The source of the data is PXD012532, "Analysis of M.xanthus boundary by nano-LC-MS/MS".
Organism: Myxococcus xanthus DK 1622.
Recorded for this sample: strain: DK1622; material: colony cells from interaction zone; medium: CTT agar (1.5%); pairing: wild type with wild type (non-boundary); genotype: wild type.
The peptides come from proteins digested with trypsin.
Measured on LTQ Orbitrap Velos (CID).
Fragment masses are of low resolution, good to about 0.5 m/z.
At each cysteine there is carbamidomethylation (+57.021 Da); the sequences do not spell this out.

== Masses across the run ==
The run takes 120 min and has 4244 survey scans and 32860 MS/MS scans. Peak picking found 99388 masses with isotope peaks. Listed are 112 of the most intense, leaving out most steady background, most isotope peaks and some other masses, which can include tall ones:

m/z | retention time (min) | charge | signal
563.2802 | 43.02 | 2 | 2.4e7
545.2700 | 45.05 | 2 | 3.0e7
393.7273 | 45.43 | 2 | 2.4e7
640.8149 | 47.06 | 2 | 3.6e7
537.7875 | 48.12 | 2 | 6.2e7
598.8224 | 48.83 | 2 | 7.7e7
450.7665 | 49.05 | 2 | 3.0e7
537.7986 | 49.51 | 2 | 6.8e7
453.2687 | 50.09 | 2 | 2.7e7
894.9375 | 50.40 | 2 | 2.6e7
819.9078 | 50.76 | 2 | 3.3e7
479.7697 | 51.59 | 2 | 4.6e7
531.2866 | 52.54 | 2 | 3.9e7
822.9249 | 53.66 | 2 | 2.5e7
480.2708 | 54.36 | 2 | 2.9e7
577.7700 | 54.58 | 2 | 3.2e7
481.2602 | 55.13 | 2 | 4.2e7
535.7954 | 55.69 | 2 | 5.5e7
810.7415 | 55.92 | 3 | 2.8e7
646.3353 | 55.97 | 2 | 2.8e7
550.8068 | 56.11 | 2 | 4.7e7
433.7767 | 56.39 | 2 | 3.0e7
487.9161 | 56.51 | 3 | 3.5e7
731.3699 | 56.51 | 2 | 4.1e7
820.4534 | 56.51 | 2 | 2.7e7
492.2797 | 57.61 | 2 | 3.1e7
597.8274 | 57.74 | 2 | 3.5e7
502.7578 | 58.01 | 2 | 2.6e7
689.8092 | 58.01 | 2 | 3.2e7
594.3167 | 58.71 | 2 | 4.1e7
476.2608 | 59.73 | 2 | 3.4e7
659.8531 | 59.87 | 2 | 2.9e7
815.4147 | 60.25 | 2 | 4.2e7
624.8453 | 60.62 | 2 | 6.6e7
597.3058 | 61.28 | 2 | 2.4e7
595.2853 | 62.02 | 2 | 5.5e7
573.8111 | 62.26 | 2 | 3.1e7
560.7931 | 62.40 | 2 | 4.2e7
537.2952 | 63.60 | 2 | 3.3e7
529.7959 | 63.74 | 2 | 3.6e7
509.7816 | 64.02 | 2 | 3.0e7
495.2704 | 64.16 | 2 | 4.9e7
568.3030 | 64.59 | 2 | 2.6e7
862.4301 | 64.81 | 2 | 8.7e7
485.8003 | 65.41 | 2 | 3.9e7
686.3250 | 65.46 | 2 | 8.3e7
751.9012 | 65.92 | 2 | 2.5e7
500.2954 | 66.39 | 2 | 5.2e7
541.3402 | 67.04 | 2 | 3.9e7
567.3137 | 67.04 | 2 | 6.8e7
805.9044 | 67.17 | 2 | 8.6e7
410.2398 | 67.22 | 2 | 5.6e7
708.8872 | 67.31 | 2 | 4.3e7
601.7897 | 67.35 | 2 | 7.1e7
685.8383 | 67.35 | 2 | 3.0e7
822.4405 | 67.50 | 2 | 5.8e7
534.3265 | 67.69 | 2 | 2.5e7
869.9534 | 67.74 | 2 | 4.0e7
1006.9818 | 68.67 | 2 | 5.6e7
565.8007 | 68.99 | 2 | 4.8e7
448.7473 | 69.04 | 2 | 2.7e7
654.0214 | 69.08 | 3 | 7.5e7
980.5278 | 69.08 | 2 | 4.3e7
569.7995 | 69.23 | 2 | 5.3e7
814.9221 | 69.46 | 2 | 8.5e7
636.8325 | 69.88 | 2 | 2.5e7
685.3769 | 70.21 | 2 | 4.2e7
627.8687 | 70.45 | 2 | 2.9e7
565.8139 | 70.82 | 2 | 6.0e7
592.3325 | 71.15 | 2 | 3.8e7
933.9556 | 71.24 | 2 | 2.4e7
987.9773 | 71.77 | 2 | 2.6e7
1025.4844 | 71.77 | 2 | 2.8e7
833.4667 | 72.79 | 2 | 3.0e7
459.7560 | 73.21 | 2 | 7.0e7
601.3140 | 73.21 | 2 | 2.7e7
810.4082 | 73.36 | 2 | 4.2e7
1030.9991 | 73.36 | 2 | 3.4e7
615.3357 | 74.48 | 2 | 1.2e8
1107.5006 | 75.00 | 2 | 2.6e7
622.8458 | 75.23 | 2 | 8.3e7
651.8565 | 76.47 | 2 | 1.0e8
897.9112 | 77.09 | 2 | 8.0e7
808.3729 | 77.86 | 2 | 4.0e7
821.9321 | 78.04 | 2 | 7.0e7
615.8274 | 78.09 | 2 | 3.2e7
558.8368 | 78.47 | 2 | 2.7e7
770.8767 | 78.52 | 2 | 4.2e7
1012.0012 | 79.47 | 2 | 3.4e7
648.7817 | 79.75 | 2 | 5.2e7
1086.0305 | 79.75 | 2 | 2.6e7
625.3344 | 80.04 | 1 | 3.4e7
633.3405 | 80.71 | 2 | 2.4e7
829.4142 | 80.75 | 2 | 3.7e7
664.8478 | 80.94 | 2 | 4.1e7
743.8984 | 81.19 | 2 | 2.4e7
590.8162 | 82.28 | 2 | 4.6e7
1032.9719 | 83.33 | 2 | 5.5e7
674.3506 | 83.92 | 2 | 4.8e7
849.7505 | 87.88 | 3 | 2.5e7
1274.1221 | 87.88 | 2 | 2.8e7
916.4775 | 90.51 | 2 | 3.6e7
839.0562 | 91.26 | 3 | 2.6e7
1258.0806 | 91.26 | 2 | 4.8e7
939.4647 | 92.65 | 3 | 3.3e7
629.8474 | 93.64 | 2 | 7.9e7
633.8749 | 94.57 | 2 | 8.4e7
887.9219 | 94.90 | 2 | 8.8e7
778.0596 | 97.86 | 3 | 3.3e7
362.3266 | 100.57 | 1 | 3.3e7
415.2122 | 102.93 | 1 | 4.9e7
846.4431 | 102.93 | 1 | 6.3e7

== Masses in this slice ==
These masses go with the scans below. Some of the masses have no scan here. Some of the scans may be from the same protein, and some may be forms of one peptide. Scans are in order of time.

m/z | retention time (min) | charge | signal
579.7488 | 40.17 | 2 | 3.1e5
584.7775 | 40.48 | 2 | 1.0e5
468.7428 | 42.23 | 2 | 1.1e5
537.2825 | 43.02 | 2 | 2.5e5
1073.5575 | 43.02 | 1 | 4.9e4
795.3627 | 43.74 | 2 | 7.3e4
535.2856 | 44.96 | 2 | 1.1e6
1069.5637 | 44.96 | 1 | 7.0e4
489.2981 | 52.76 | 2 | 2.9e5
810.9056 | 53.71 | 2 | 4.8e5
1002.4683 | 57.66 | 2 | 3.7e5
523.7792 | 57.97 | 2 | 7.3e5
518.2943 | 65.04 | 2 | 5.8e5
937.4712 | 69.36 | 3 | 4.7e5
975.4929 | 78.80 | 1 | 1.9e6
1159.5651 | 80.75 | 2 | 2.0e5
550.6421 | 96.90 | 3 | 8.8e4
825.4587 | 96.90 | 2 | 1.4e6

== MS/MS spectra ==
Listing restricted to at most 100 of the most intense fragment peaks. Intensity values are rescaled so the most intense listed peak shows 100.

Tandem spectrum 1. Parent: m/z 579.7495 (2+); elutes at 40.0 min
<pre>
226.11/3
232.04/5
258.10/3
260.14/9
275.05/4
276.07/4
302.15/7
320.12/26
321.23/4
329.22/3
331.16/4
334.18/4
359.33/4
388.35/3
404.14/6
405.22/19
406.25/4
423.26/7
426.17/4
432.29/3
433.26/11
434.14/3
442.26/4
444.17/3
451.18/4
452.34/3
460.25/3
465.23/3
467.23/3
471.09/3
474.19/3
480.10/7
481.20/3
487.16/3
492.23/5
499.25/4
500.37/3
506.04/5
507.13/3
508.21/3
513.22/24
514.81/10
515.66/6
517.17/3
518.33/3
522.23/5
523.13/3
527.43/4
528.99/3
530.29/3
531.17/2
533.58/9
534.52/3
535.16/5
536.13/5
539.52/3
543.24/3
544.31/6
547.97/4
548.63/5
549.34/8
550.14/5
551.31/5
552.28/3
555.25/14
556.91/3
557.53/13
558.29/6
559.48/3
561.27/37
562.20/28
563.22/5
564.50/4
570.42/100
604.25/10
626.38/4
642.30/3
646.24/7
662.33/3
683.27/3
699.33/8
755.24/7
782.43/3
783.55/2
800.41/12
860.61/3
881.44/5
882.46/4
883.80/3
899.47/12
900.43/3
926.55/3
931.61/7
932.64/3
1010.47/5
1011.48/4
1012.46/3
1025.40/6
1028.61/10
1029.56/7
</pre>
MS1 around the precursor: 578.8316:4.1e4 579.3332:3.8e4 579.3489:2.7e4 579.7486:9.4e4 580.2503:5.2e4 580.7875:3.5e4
Marked peaks: 404.14 (y4); 604.25 (y6); 426.17 (b5); 555.25 (b6); 626.38 (b7); 755.24 (b8); 1025.40 (b11); 570.42 (parent-18^2+)
Leading candidate: AAPDAEAEGNVD 75% or something unlisted 25%
Source protein: Valine--tRNA ligase (valS, Q1D3Z2), if the peptide is right

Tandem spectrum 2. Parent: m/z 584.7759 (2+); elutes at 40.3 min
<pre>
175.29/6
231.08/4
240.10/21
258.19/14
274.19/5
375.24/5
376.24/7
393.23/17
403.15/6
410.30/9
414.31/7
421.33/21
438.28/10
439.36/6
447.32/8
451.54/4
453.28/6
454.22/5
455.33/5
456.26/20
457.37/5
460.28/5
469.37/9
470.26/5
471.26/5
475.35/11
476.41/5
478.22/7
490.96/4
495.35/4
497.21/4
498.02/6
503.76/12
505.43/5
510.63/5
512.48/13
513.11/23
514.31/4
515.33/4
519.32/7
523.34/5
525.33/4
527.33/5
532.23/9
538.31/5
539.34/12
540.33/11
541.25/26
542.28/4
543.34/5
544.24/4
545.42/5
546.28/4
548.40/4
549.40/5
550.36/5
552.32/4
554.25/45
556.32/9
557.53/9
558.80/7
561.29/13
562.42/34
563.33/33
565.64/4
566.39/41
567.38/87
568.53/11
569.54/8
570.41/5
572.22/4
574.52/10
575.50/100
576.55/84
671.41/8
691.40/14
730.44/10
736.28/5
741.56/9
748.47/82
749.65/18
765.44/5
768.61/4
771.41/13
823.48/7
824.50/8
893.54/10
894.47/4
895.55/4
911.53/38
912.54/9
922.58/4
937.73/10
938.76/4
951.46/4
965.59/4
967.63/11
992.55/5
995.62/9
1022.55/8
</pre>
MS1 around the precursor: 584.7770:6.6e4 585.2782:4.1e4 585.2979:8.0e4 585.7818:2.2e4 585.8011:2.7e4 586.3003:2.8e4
Marked peaks: 475.35 (y4); 691.40 (y6); 748.47 (y7); 911.53 (y8); 456.26 (y8^2+); 513.11 (y9^2+); 556.32 (y10^2+); 258.19 (b3); 421.33 (b4); 823.48 (b8); 951.46 (b9); 1022.55 (b10); 730.44 (y7-18); 893.54 (y8-18); 460.28 (b5-18); 561.29 (b6-18); 393.23 (a4); 575.50 (parent-18^2+); 749.65 (y7 isotope); 912.54 (y8 isotope)
Leading candidate: GSLYGTDEQAK 99%
Source protein: Valine--tRNA ligase (valS, Q1D3Z2)

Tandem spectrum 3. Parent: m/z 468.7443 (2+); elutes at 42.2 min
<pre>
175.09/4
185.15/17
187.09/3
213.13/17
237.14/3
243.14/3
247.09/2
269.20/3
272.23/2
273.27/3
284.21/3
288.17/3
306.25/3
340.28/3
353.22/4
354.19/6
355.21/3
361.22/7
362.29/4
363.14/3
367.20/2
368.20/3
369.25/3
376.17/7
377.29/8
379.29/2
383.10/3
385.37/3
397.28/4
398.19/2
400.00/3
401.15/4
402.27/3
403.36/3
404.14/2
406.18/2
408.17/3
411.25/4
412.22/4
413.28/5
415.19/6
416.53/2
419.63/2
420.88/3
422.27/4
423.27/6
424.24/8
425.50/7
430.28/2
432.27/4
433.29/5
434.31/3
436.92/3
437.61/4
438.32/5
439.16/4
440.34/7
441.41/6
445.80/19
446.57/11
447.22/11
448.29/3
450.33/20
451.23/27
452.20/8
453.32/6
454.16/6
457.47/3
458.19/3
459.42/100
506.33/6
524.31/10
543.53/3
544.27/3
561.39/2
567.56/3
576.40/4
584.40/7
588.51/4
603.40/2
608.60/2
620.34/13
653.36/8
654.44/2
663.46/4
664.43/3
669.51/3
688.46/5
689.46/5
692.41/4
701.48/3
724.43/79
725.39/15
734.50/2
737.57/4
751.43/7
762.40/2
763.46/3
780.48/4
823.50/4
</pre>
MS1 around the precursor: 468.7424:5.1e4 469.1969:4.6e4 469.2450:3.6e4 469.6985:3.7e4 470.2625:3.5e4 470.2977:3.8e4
Marked peaks: 175.09 (y1); 361.22 (y3); 524.31 (y4); 653.36 (y5); 724.43 (y6); 823.50 (y7); 213.13 (b2); 284.21 (b3); 413.28 (b4); 576.40 (b5); 762.40 (b7); 506.33 (y4-18); 185.15 (a2); 459.42 (parent-18^2+); 654.44 (y5 isotope); 725.39 (y6 isotope)
Leading candidate: LVAEYGER 98%
Source protein: OmpA domain protein (MXAN_5598, Q1D0T6)

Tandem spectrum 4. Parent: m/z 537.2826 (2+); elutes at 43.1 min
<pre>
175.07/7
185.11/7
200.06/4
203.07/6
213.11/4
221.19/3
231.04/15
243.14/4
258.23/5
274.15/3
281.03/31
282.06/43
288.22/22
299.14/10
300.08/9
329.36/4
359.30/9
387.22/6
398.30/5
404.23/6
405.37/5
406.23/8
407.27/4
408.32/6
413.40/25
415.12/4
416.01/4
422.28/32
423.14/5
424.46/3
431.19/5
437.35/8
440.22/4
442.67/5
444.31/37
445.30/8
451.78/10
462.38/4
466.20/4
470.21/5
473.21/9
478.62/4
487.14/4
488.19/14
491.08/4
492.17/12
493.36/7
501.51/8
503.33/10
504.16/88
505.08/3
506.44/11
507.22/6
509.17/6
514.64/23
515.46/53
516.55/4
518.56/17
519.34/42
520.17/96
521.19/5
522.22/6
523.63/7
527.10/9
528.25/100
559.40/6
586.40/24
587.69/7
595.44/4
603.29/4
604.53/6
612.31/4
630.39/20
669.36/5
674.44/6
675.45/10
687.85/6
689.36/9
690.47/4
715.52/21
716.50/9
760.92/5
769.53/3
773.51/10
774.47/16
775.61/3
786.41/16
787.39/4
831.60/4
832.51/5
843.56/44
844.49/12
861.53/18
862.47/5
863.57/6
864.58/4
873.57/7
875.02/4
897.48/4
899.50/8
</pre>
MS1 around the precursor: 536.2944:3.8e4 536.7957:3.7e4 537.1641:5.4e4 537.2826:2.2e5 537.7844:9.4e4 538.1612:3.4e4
Marked peaks: 175.07 (y1); 288.22 (y2); 387.22 (y3); 444.31 (y4); 515.46 (y5); 586.40 (y6); 715.52 (y7); 843.56 (y8); 422.28 (y8^2+); 231.04 (b2); 359.30 (b3); 488.19 (b4); 559.40 (b5); 630.39 (b6); 786.41 (b8); 899.50 (b9); 213.11 (b2-18); 470.21 (b4-18); 612.31 (b6-18); 669.36 (b7-18); 203.07 (a2); 528.25 (parent-18^2+); 445.30 (y4 isotope); 516.55 (y5 isotope); 716.50 (y7 isotope); 787.39 (b8 isotope); 844.49 (y8 isotope)
Leading candidate: TEQEAAGVLR 99%
Source protein: Valine--tRNA ligase (valS, Q1D3Z2)

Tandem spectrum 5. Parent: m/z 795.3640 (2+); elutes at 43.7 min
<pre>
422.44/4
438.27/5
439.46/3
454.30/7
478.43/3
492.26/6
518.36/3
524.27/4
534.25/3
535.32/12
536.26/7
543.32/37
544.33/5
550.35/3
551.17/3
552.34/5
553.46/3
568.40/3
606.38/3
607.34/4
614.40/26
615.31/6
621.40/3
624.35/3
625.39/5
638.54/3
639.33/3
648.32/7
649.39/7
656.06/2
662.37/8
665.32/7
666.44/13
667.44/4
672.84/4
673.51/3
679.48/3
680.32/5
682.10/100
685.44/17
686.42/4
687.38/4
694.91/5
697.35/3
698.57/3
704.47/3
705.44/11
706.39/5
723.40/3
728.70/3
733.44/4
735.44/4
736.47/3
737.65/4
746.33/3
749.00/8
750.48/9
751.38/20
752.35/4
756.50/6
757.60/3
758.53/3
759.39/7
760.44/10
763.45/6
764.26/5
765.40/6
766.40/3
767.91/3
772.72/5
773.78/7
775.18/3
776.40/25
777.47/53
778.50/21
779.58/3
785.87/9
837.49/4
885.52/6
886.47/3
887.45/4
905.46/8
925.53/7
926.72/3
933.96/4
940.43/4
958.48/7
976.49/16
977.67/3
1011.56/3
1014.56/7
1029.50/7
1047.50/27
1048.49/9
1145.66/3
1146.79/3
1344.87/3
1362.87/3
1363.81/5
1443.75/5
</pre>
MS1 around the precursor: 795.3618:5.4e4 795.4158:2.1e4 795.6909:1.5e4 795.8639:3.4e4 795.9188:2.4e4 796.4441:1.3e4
Marked peaks: 543.32 (y5); 614.40 (y6); 685.44 (y7); 756.50 (y8); 885.52 (y9); 1014.56 (y10); 705.44 (b6); 905.46 (b8); 976.49 (b9); 1047.50 (b10); 1443.75 (b14); 887.45 (b8-18); 958.48 (b9-18); 1029.50 (b10-18); 544.33 (y5 isotope); 615.31 (y6 isotope); 686.42 (y7 isotope); 706.39 (b6 isotope); 757.60 (y8 isotope); 886.47 (y9 isotope); 977.67 (b9 isotope); 1048.49 (b10 isotope)
Leading candidate: STEEEEEAAAPAEVK 99%
Source protein: Valine--tRNA ligase (valS, Q1D3Z2)

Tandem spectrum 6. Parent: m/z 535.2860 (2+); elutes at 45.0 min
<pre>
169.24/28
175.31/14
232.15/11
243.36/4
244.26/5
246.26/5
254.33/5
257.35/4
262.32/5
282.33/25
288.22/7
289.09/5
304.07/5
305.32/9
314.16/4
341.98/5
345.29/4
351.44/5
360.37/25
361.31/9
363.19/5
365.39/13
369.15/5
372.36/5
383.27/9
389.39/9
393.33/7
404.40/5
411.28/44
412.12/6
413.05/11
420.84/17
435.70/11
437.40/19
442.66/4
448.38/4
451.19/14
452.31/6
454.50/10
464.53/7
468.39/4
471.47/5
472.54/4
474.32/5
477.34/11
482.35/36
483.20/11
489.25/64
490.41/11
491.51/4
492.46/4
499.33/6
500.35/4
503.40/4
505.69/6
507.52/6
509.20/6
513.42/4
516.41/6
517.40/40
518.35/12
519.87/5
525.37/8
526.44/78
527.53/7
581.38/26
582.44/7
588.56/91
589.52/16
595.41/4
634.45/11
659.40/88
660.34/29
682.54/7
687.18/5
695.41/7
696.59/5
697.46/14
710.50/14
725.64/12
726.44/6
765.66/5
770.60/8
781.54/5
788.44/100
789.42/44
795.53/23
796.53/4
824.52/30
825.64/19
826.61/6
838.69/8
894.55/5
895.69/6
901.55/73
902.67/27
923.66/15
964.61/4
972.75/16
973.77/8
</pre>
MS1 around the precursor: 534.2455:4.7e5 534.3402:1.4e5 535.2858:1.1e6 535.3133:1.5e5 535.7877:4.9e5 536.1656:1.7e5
Marked peaks: 175.31 (y1); 232.15 (y2); 360.37 (y3); 489.25 (y4); 588.56 (y5); 659.40 (y6); 788.44 (y7); 901.55 (y8); 169.24 (b2); 282.33 (b3); 411.28 (b4); 482.35 (b5); 581.38 (b6); 710.50 (b7); 393.33 (b4-18); 254.33 (a3); 383.27 (a4); 526.44 (parent-18^2+); 361.31 (y3 isotope); 412.12 (b4 isotope); 483.20 (b5 isotope); 490.41 (y4 isotope); 582.44 (b6 isotope); 589.52 (y5 isotope); 660.34 (y6 isotope); 789.42 (y7 isotope); 902.67 (y8 isotope)
Leading candidate: PAIEAVEQGR 99%
Source protein: Valine--tRNA ligase (valS, Q1D3Z2)

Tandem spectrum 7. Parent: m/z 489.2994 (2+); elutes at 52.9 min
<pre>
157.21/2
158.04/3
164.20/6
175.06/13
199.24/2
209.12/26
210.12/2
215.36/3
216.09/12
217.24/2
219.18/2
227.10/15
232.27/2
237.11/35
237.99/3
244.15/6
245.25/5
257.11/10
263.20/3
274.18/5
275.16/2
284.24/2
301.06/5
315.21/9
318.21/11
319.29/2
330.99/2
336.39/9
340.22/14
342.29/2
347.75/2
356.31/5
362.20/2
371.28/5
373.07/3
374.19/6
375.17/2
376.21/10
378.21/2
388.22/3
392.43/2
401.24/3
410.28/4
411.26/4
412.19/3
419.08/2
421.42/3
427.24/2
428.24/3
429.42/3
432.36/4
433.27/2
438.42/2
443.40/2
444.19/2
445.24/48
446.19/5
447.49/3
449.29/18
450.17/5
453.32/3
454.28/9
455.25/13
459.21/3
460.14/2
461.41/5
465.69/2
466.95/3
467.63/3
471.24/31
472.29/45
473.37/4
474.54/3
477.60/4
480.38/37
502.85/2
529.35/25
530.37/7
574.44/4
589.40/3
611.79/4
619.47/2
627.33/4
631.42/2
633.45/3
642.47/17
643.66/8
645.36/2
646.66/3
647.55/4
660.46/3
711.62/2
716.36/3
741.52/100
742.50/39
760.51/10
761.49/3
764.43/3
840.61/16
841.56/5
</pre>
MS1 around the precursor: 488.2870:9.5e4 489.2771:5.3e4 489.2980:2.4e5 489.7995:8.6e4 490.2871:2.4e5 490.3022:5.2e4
Marked peaks: 175.06 (y1); 232.27 (y2); 529.35 (y5); 642.47 (y6); 741.52 (y7); 840.61 (y8); 237.11 (b2); 336.39 (b3); 449.29 (b4); 219.18 (b2-18); 318.21 (b3-18); 209.12 (a2); 480.38 (parent-18^2+); 450.17 (b4 isotope); 530.37 (y5 isotope); 643.66 (y6 isotope); 742.50 (y7 isotope); 841.56 (y8 isotope)
Leading candidate: HVVLPLSGR 98%
Source protein: Valine--tRNA ligase (valS, Q1D3Z2)

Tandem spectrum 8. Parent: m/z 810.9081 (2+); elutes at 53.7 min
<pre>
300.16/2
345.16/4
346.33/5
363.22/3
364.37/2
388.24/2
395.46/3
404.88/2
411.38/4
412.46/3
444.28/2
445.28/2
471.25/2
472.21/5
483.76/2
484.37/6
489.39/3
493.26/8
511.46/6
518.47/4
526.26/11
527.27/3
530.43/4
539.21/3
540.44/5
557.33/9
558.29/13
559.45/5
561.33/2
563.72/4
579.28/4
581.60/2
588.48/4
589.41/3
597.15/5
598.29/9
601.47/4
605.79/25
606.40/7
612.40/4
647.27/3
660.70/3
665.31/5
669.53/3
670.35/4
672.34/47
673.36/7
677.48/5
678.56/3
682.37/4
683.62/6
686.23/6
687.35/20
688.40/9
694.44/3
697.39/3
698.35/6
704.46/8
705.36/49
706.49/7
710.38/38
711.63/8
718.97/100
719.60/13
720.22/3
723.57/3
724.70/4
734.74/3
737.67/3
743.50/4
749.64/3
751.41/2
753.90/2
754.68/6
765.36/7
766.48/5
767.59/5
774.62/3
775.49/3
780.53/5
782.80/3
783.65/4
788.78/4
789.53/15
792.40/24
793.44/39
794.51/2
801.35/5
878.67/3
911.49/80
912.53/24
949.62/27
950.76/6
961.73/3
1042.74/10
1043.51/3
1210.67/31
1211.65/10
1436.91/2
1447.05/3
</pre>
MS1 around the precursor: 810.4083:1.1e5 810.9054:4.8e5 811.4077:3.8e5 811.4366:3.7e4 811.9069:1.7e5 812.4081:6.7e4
Marked peaks: 672.34 (y6); 743.50 (y7); 911.49 (y9); 1042.74 (y10); 1210.67 (y12); 605.79 (y12^2+); 718.97 (y14^2+); 411.38 (b4); 579.28 (b6); 710.38 (b7); 949.62 (b10); 558.29 (y5-17); 561.33 (b6-18); 789.53 (b8-18); 682.37 (a7); 557.33 (y5-18 or y11^2+); 559.45 (y5-17 isotope); 673.36 (y6 isotope); 912.53 (y9 isotope); 950.76 (b10 isotope); 1211.65 (y12 isotope)
Leading candidate: IAPEPAMPAAPPSESR 99%
Source protein: Valine--tRNA ligase (valS, Q1D3Z2)

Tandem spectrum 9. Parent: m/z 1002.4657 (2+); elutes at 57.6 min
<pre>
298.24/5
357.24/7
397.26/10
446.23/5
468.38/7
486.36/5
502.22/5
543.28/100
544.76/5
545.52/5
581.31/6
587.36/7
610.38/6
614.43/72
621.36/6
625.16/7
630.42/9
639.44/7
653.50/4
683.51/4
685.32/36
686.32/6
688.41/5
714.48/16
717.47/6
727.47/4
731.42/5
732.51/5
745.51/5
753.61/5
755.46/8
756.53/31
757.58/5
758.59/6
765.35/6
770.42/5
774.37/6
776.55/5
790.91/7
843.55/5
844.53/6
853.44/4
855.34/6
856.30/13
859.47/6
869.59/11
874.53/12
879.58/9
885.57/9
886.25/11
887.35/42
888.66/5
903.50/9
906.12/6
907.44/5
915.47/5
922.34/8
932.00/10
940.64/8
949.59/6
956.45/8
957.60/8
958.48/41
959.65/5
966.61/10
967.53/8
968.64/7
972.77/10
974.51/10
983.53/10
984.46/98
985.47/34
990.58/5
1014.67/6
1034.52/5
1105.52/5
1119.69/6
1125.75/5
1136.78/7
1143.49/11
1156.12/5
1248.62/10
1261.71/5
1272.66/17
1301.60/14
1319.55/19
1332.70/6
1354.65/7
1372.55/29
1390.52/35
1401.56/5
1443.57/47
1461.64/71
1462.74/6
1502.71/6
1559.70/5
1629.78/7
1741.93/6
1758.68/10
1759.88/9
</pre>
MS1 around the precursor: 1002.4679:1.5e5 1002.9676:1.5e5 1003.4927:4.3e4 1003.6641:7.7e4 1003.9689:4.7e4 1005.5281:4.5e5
Relative to scan 5, this peptide measures about 414.20 Da heavier. Recurring here: that scan's y5, y6, y7, y8, y9 and y10. Shifted by that mass: that scan's b8 to 1319.55 (b12 here), b9 to 1390.52 (b13 here), b10 to 1461.64 (b14 here).
Marked peaks: 446.23 (y4); 543.28 (y5); 614.43 (y6); 685.32 (y7); 756.53 (y8); 885.57 (y9); 1014.67 (y10); 1143.49 (y11); 1272.66 (y12); 1401.56 (y13); 1502.71 (y14); 502.22 (b5); 990.58 (b9); 1248.62 (b11); 1319.55 (b12); 1390.52 (b13); 1461.64 (b14); 1629.78 (b16); 1758.68 (b17); 357.24 (y3-18); 397.26 (b4-18); 714.48 (b7-18); 843.55 (b8-18); 1301.60 (b12-18); 1372.55 (b13-18); 1443.57 (b14-18); 686.32 (y7 isotope); 757.58 (y8 isotope); 1462.74 (b14 isotope)
Leading candidate: TLAESTEEEEEAAAPAEVK 99%
Source protein: Valine--tRNA ligase (valS, Q1D3Z2)

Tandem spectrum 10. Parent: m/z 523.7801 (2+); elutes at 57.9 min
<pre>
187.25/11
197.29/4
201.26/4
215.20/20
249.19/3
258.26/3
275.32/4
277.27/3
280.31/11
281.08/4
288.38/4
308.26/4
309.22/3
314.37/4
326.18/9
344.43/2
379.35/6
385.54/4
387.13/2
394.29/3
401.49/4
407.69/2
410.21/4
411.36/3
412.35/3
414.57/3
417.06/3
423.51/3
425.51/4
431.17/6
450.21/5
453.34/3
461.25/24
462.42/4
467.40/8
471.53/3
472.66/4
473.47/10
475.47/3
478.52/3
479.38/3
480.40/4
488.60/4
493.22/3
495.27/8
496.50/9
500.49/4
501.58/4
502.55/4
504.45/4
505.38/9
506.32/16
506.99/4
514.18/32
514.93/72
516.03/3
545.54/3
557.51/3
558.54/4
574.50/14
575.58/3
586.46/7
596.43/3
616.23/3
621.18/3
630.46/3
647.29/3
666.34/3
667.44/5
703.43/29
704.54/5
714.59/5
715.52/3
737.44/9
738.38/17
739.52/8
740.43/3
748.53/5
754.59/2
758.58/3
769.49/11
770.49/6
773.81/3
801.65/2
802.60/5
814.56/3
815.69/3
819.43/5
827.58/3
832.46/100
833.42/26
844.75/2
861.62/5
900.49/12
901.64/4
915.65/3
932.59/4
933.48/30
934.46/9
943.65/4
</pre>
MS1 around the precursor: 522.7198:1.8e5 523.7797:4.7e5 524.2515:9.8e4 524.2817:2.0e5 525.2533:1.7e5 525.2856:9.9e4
Marked peaks: 461.25 (y3); 574.50 (y4); 703.43 (y5); 832.46 (y6); 933.48 (y7); 467.40 (y7^2+); 215.20 (b2); 900.49 (b7); 326.18 (b3-18); 187.25 (a2); 514.93 (parent-18^2+); 462.42 (y3 isotope); 575.58 (y4 isotope); 704.54 (y5 isotope); 833.42 (y6 isotope); 901.64 (b7 isotope); 934.46 (y7 isotope)
Leading candidate: ITEEIWQK 99%
Source protein: Valine--tRNA ligase (valS, Q1D3Z2)

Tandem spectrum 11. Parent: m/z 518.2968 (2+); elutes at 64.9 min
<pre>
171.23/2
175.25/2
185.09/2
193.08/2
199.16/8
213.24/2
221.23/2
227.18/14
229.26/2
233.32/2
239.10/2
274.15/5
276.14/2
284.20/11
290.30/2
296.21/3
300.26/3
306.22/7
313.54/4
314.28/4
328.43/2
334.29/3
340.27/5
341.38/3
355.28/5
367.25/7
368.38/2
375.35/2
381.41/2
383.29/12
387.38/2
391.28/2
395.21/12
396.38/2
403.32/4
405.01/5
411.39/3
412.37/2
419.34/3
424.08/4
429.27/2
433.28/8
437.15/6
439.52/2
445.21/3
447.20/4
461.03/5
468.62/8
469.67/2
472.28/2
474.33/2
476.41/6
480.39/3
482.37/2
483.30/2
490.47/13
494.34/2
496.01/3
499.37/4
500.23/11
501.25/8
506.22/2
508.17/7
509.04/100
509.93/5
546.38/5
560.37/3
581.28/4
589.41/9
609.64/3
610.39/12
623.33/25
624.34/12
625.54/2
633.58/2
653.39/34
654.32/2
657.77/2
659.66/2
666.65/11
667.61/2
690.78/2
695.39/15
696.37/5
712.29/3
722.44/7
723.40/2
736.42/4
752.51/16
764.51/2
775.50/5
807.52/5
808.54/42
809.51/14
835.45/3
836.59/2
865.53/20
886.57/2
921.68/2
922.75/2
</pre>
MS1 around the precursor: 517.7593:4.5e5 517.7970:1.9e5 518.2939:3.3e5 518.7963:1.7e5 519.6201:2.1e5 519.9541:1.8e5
Marked peaks: 175.25 (y1); 290.30 (y2); 403.32 (y3); 490.47 (y4); 653.39 (y5); 752.51 (y6); 865.53 (y7); 433.28 (y7^2+); 284.20 (b3); 383.29 (b4); 546.38 (b5); 472.28 (y4-18); 509.04 (parent-18^2+); 654.32 (y5 isotope)
Leading candidate: AVLVYSLDR 99%
Source protein: Valine--tRNA ligase (valS, Q1D3Z2)

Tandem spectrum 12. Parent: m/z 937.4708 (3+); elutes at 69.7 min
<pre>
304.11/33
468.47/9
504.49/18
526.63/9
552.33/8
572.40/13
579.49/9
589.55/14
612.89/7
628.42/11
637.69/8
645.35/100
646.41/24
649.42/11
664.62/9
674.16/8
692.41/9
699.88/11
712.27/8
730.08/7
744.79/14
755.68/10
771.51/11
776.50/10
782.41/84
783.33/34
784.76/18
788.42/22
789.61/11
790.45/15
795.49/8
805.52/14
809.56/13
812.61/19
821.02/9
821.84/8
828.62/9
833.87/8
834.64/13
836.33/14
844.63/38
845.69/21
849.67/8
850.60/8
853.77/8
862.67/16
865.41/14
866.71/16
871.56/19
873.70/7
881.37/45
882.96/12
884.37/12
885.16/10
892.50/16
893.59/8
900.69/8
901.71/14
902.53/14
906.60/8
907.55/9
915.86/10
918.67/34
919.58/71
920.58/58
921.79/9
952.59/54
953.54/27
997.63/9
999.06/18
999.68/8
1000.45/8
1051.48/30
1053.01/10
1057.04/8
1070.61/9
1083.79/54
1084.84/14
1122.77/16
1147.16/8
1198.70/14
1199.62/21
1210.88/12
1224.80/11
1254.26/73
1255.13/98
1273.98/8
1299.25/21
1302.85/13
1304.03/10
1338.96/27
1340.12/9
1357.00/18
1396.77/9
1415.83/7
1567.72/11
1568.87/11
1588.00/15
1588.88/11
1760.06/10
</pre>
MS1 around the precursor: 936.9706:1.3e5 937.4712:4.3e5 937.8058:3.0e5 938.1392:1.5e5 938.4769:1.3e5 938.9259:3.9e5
Marked peaks: 304.11 (y2); 645.35 (y5); 782.41 (y6); 881.37 (y7); 952.59 (y8); 1051.48 (y9); 1122.77 (y10); 1198.70 (y22^2+); 844.63 (b8); 1070.61 (b10); 1302.85 (b12); 1415.83 (b13); 1588.00 (b15); 1760.06 (b17); 1083.79 (b21^2+); 1254.26 (b24^2+); 646.41 (y5 isotope); 783.33 (y6 isotope); 845.69 (b8 isotope); 953.54 (y8 isotope); 1304.03 (b12 isotope); 1588.88 (b15 isotope)
Leading candidate: TLTVATTRPETMLGDTAVAVHPEDER 99%
Source protein: Valine--tRNA ligase (valS, Q1D3Z2)

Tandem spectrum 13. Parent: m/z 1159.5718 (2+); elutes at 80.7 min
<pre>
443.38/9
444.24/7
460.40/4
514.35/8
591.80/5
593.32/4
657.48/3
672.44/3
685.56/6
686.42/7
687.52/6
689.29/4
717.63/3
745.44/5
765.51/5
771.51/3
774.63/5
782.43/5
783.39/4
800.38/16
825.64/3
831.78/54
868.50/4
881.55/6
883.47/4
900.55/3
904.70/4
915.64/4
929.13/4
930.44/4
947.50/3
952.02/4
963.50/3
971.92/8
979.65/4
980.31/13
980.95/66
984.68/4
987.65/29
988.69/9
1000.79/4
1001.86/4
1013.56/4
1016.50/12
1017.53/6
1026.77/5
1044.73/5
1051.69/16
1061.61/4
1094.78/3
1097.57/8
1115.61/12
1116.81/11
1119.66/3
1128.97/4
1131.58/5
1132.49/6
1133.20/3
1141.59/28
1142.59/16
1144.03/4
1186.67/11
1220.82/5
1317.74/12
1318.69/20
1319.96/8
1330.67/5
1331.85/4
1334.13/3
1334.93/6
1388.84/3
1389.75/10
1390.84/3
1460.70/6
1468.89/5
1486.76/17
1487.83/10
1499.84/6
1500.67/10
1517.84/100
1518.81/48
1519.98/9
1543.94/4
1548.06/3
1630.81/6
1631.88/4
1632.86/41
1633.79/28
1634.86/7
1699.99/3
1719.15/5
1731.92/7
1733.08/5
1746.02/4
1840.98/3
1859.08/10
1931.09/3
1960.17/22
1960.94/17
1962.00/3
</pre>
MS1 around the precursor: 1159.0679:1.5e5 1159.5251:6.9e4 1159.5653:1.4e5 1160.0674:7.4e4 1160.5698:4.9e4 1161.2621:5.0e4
Marked peaks: 460.40 (y4); 930.44 (y10); 987.65 (y11); 1115.61 (y12); 1186.67 (y13); 1517.84 (y16); 1632.86 (y17); 1731.92 (y18); 1960.17 (y20); 980.95 (y20^2+); 1016.50 (y21^2+); 1051.69 (y22^2+); 800.38 (b8); 1131.58 (b11); 1330.67 (b13); 1486.76 (b15); 1630.81 (b17); 443.38 (y4-17); 1097.57 (y12-18); 1499.84 (y16-18); 782.43 (b8-18); 1840.98 (b20-17); 657.48 (a7); 988.69 (y11 isotope); 1331.85 (b13 isotope); 1487.83 (b15 isotope); 1518.81 (y16 isotope); 1631.88 (b17 isotope); 1633.79 (y17 isotope); 1733.08 (y18 isotope)
Leading candidate: SQAAPMVDPSFAQGVGSGGIGDLR with an M+1 precursor 90%
Source protein: OmpA domain protein (MXAN_5598, Q1D0T6)

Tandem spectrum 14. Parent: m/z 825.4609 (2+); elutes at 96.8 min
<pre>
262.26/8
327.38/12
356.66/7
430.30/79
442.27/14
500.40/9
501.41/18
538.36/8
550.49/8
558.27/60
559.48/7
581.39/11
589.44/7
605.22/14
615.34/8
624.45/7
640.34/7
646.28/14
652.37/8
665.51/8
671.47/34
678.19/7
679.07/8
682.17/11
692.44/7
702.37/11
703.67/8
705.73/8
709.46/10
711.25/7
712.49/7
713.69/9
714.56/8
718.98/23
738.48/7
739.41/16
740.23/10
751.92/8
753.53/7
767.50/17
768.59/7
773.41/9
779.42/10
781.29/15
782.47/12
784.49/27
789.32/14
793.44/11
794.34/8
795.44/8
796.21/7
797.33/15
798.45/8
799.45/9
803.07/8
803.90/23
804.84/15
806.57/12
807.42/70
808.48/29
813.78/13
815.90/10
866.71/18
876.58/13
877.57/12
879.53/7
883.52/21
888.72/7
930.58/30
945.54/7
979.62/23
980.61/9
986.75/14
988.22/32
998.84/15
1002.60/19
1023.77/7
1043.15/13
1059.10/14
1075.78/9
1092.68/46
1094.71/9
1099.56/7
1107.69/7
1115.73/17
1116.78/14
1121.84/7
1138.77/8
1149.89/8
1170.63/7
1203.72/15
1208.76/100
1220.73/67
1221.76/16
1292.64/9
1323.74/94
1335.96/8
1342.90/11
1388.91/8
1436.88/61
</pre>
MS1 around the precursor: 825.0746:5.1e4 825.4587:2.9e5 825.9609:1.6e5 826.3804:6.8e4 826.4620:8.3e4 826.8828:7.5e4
Marked peaks: 262.26 (y2); 430.30 (y4); 501.41 (y5); 558.27 (y6); 671.47 (y7); 784.49 (y8); 883.52 (y9); 1208.76 (y12); 605.22 (y12^2+); 1323.74 (y13); 1436.88 (y14); 718.98 (y14^2+); 327.38 (b3); 442.27 (b4); 652.37 (b6); 767.50 (b7); 979.62 (b9); 1092.68 (b10); 1220.73 (b12); 1388.91 (b14); 1094.71 (y11-17); 1203.72 (b12-17); 624.45 (a6); 739.41 (a7); 1221.76 (b12 isotope)
Leading candidate: NVIDPLDVILGAPADK 99%
Source protein: Valine--tRNA ligase (valS, Q1D3Z2)

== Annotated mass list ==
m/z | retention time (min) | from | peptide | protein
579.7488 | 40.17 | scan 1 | AAPDAEAEGNVD (uncertain) | valS, if the peptide is right
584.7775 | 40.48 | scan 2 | GSLYGTDEQAK | valS
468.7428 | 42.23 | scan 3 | LVAEYGER | OmpA domain protein (Q1D0T6)
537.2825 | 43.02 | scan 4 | TEQEAAGVLR | valS
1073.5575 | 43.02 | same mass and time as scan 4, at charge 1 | TEQEAAGVLR | valS
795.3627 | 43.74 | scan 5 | STEEEEEAAAPAEVK | valS
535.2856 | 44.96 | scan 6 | PAIEAVEQGR | valS
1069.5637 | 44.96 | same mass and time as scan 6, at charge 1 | PAIEAVEQGR | valS
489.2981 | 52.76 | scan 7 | HVVLPLSGR | valS
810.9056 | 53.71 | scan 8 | IAPEPAMPAAPPSESR | valS
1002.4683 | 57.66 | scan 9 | TLAESTEEEEEAAAPAEVK | valS
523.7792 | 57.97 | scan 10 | ITEEIWQK | valS
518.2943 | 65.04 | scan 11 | AVLVYSLDR | valS
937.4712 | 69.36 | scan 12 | TLTVATTRPETMLGDTAVAVHPEDER | valS
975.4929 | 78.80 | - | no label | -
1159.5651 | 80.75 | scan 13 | SQAAPMVDPSFAQGVGSGGIGDLR with an M+1 precursor | OmpA domain protein (Q1D0T6)
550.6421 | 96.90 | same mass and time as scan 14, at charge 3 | NVIDPLDVILGAPADK | valS
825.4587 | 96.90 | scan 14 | NVIDPLDVILGAPADK | valS

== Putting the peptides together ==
- Scans 2, 4, 5, 6, 7, 8, 9, 10, 11, 12 and 14: 11 peptides of Valine--tRNA ligase (valS, Q1D3Z2). These scans cover residues 216-241, 249-257, 375-384, 562-577, 707-717, 722-730, 742-749, 882-891, 931-946 and 993-1011 of its 1306 residues. Scan 1 may belong here too.
- Scans 3 and 13: 2 peptides of OmpA domain protein (MXAN_5598, Q1D0T6). These scans cover residues 2233-2256 and 2299-2306 of its 2699 residues.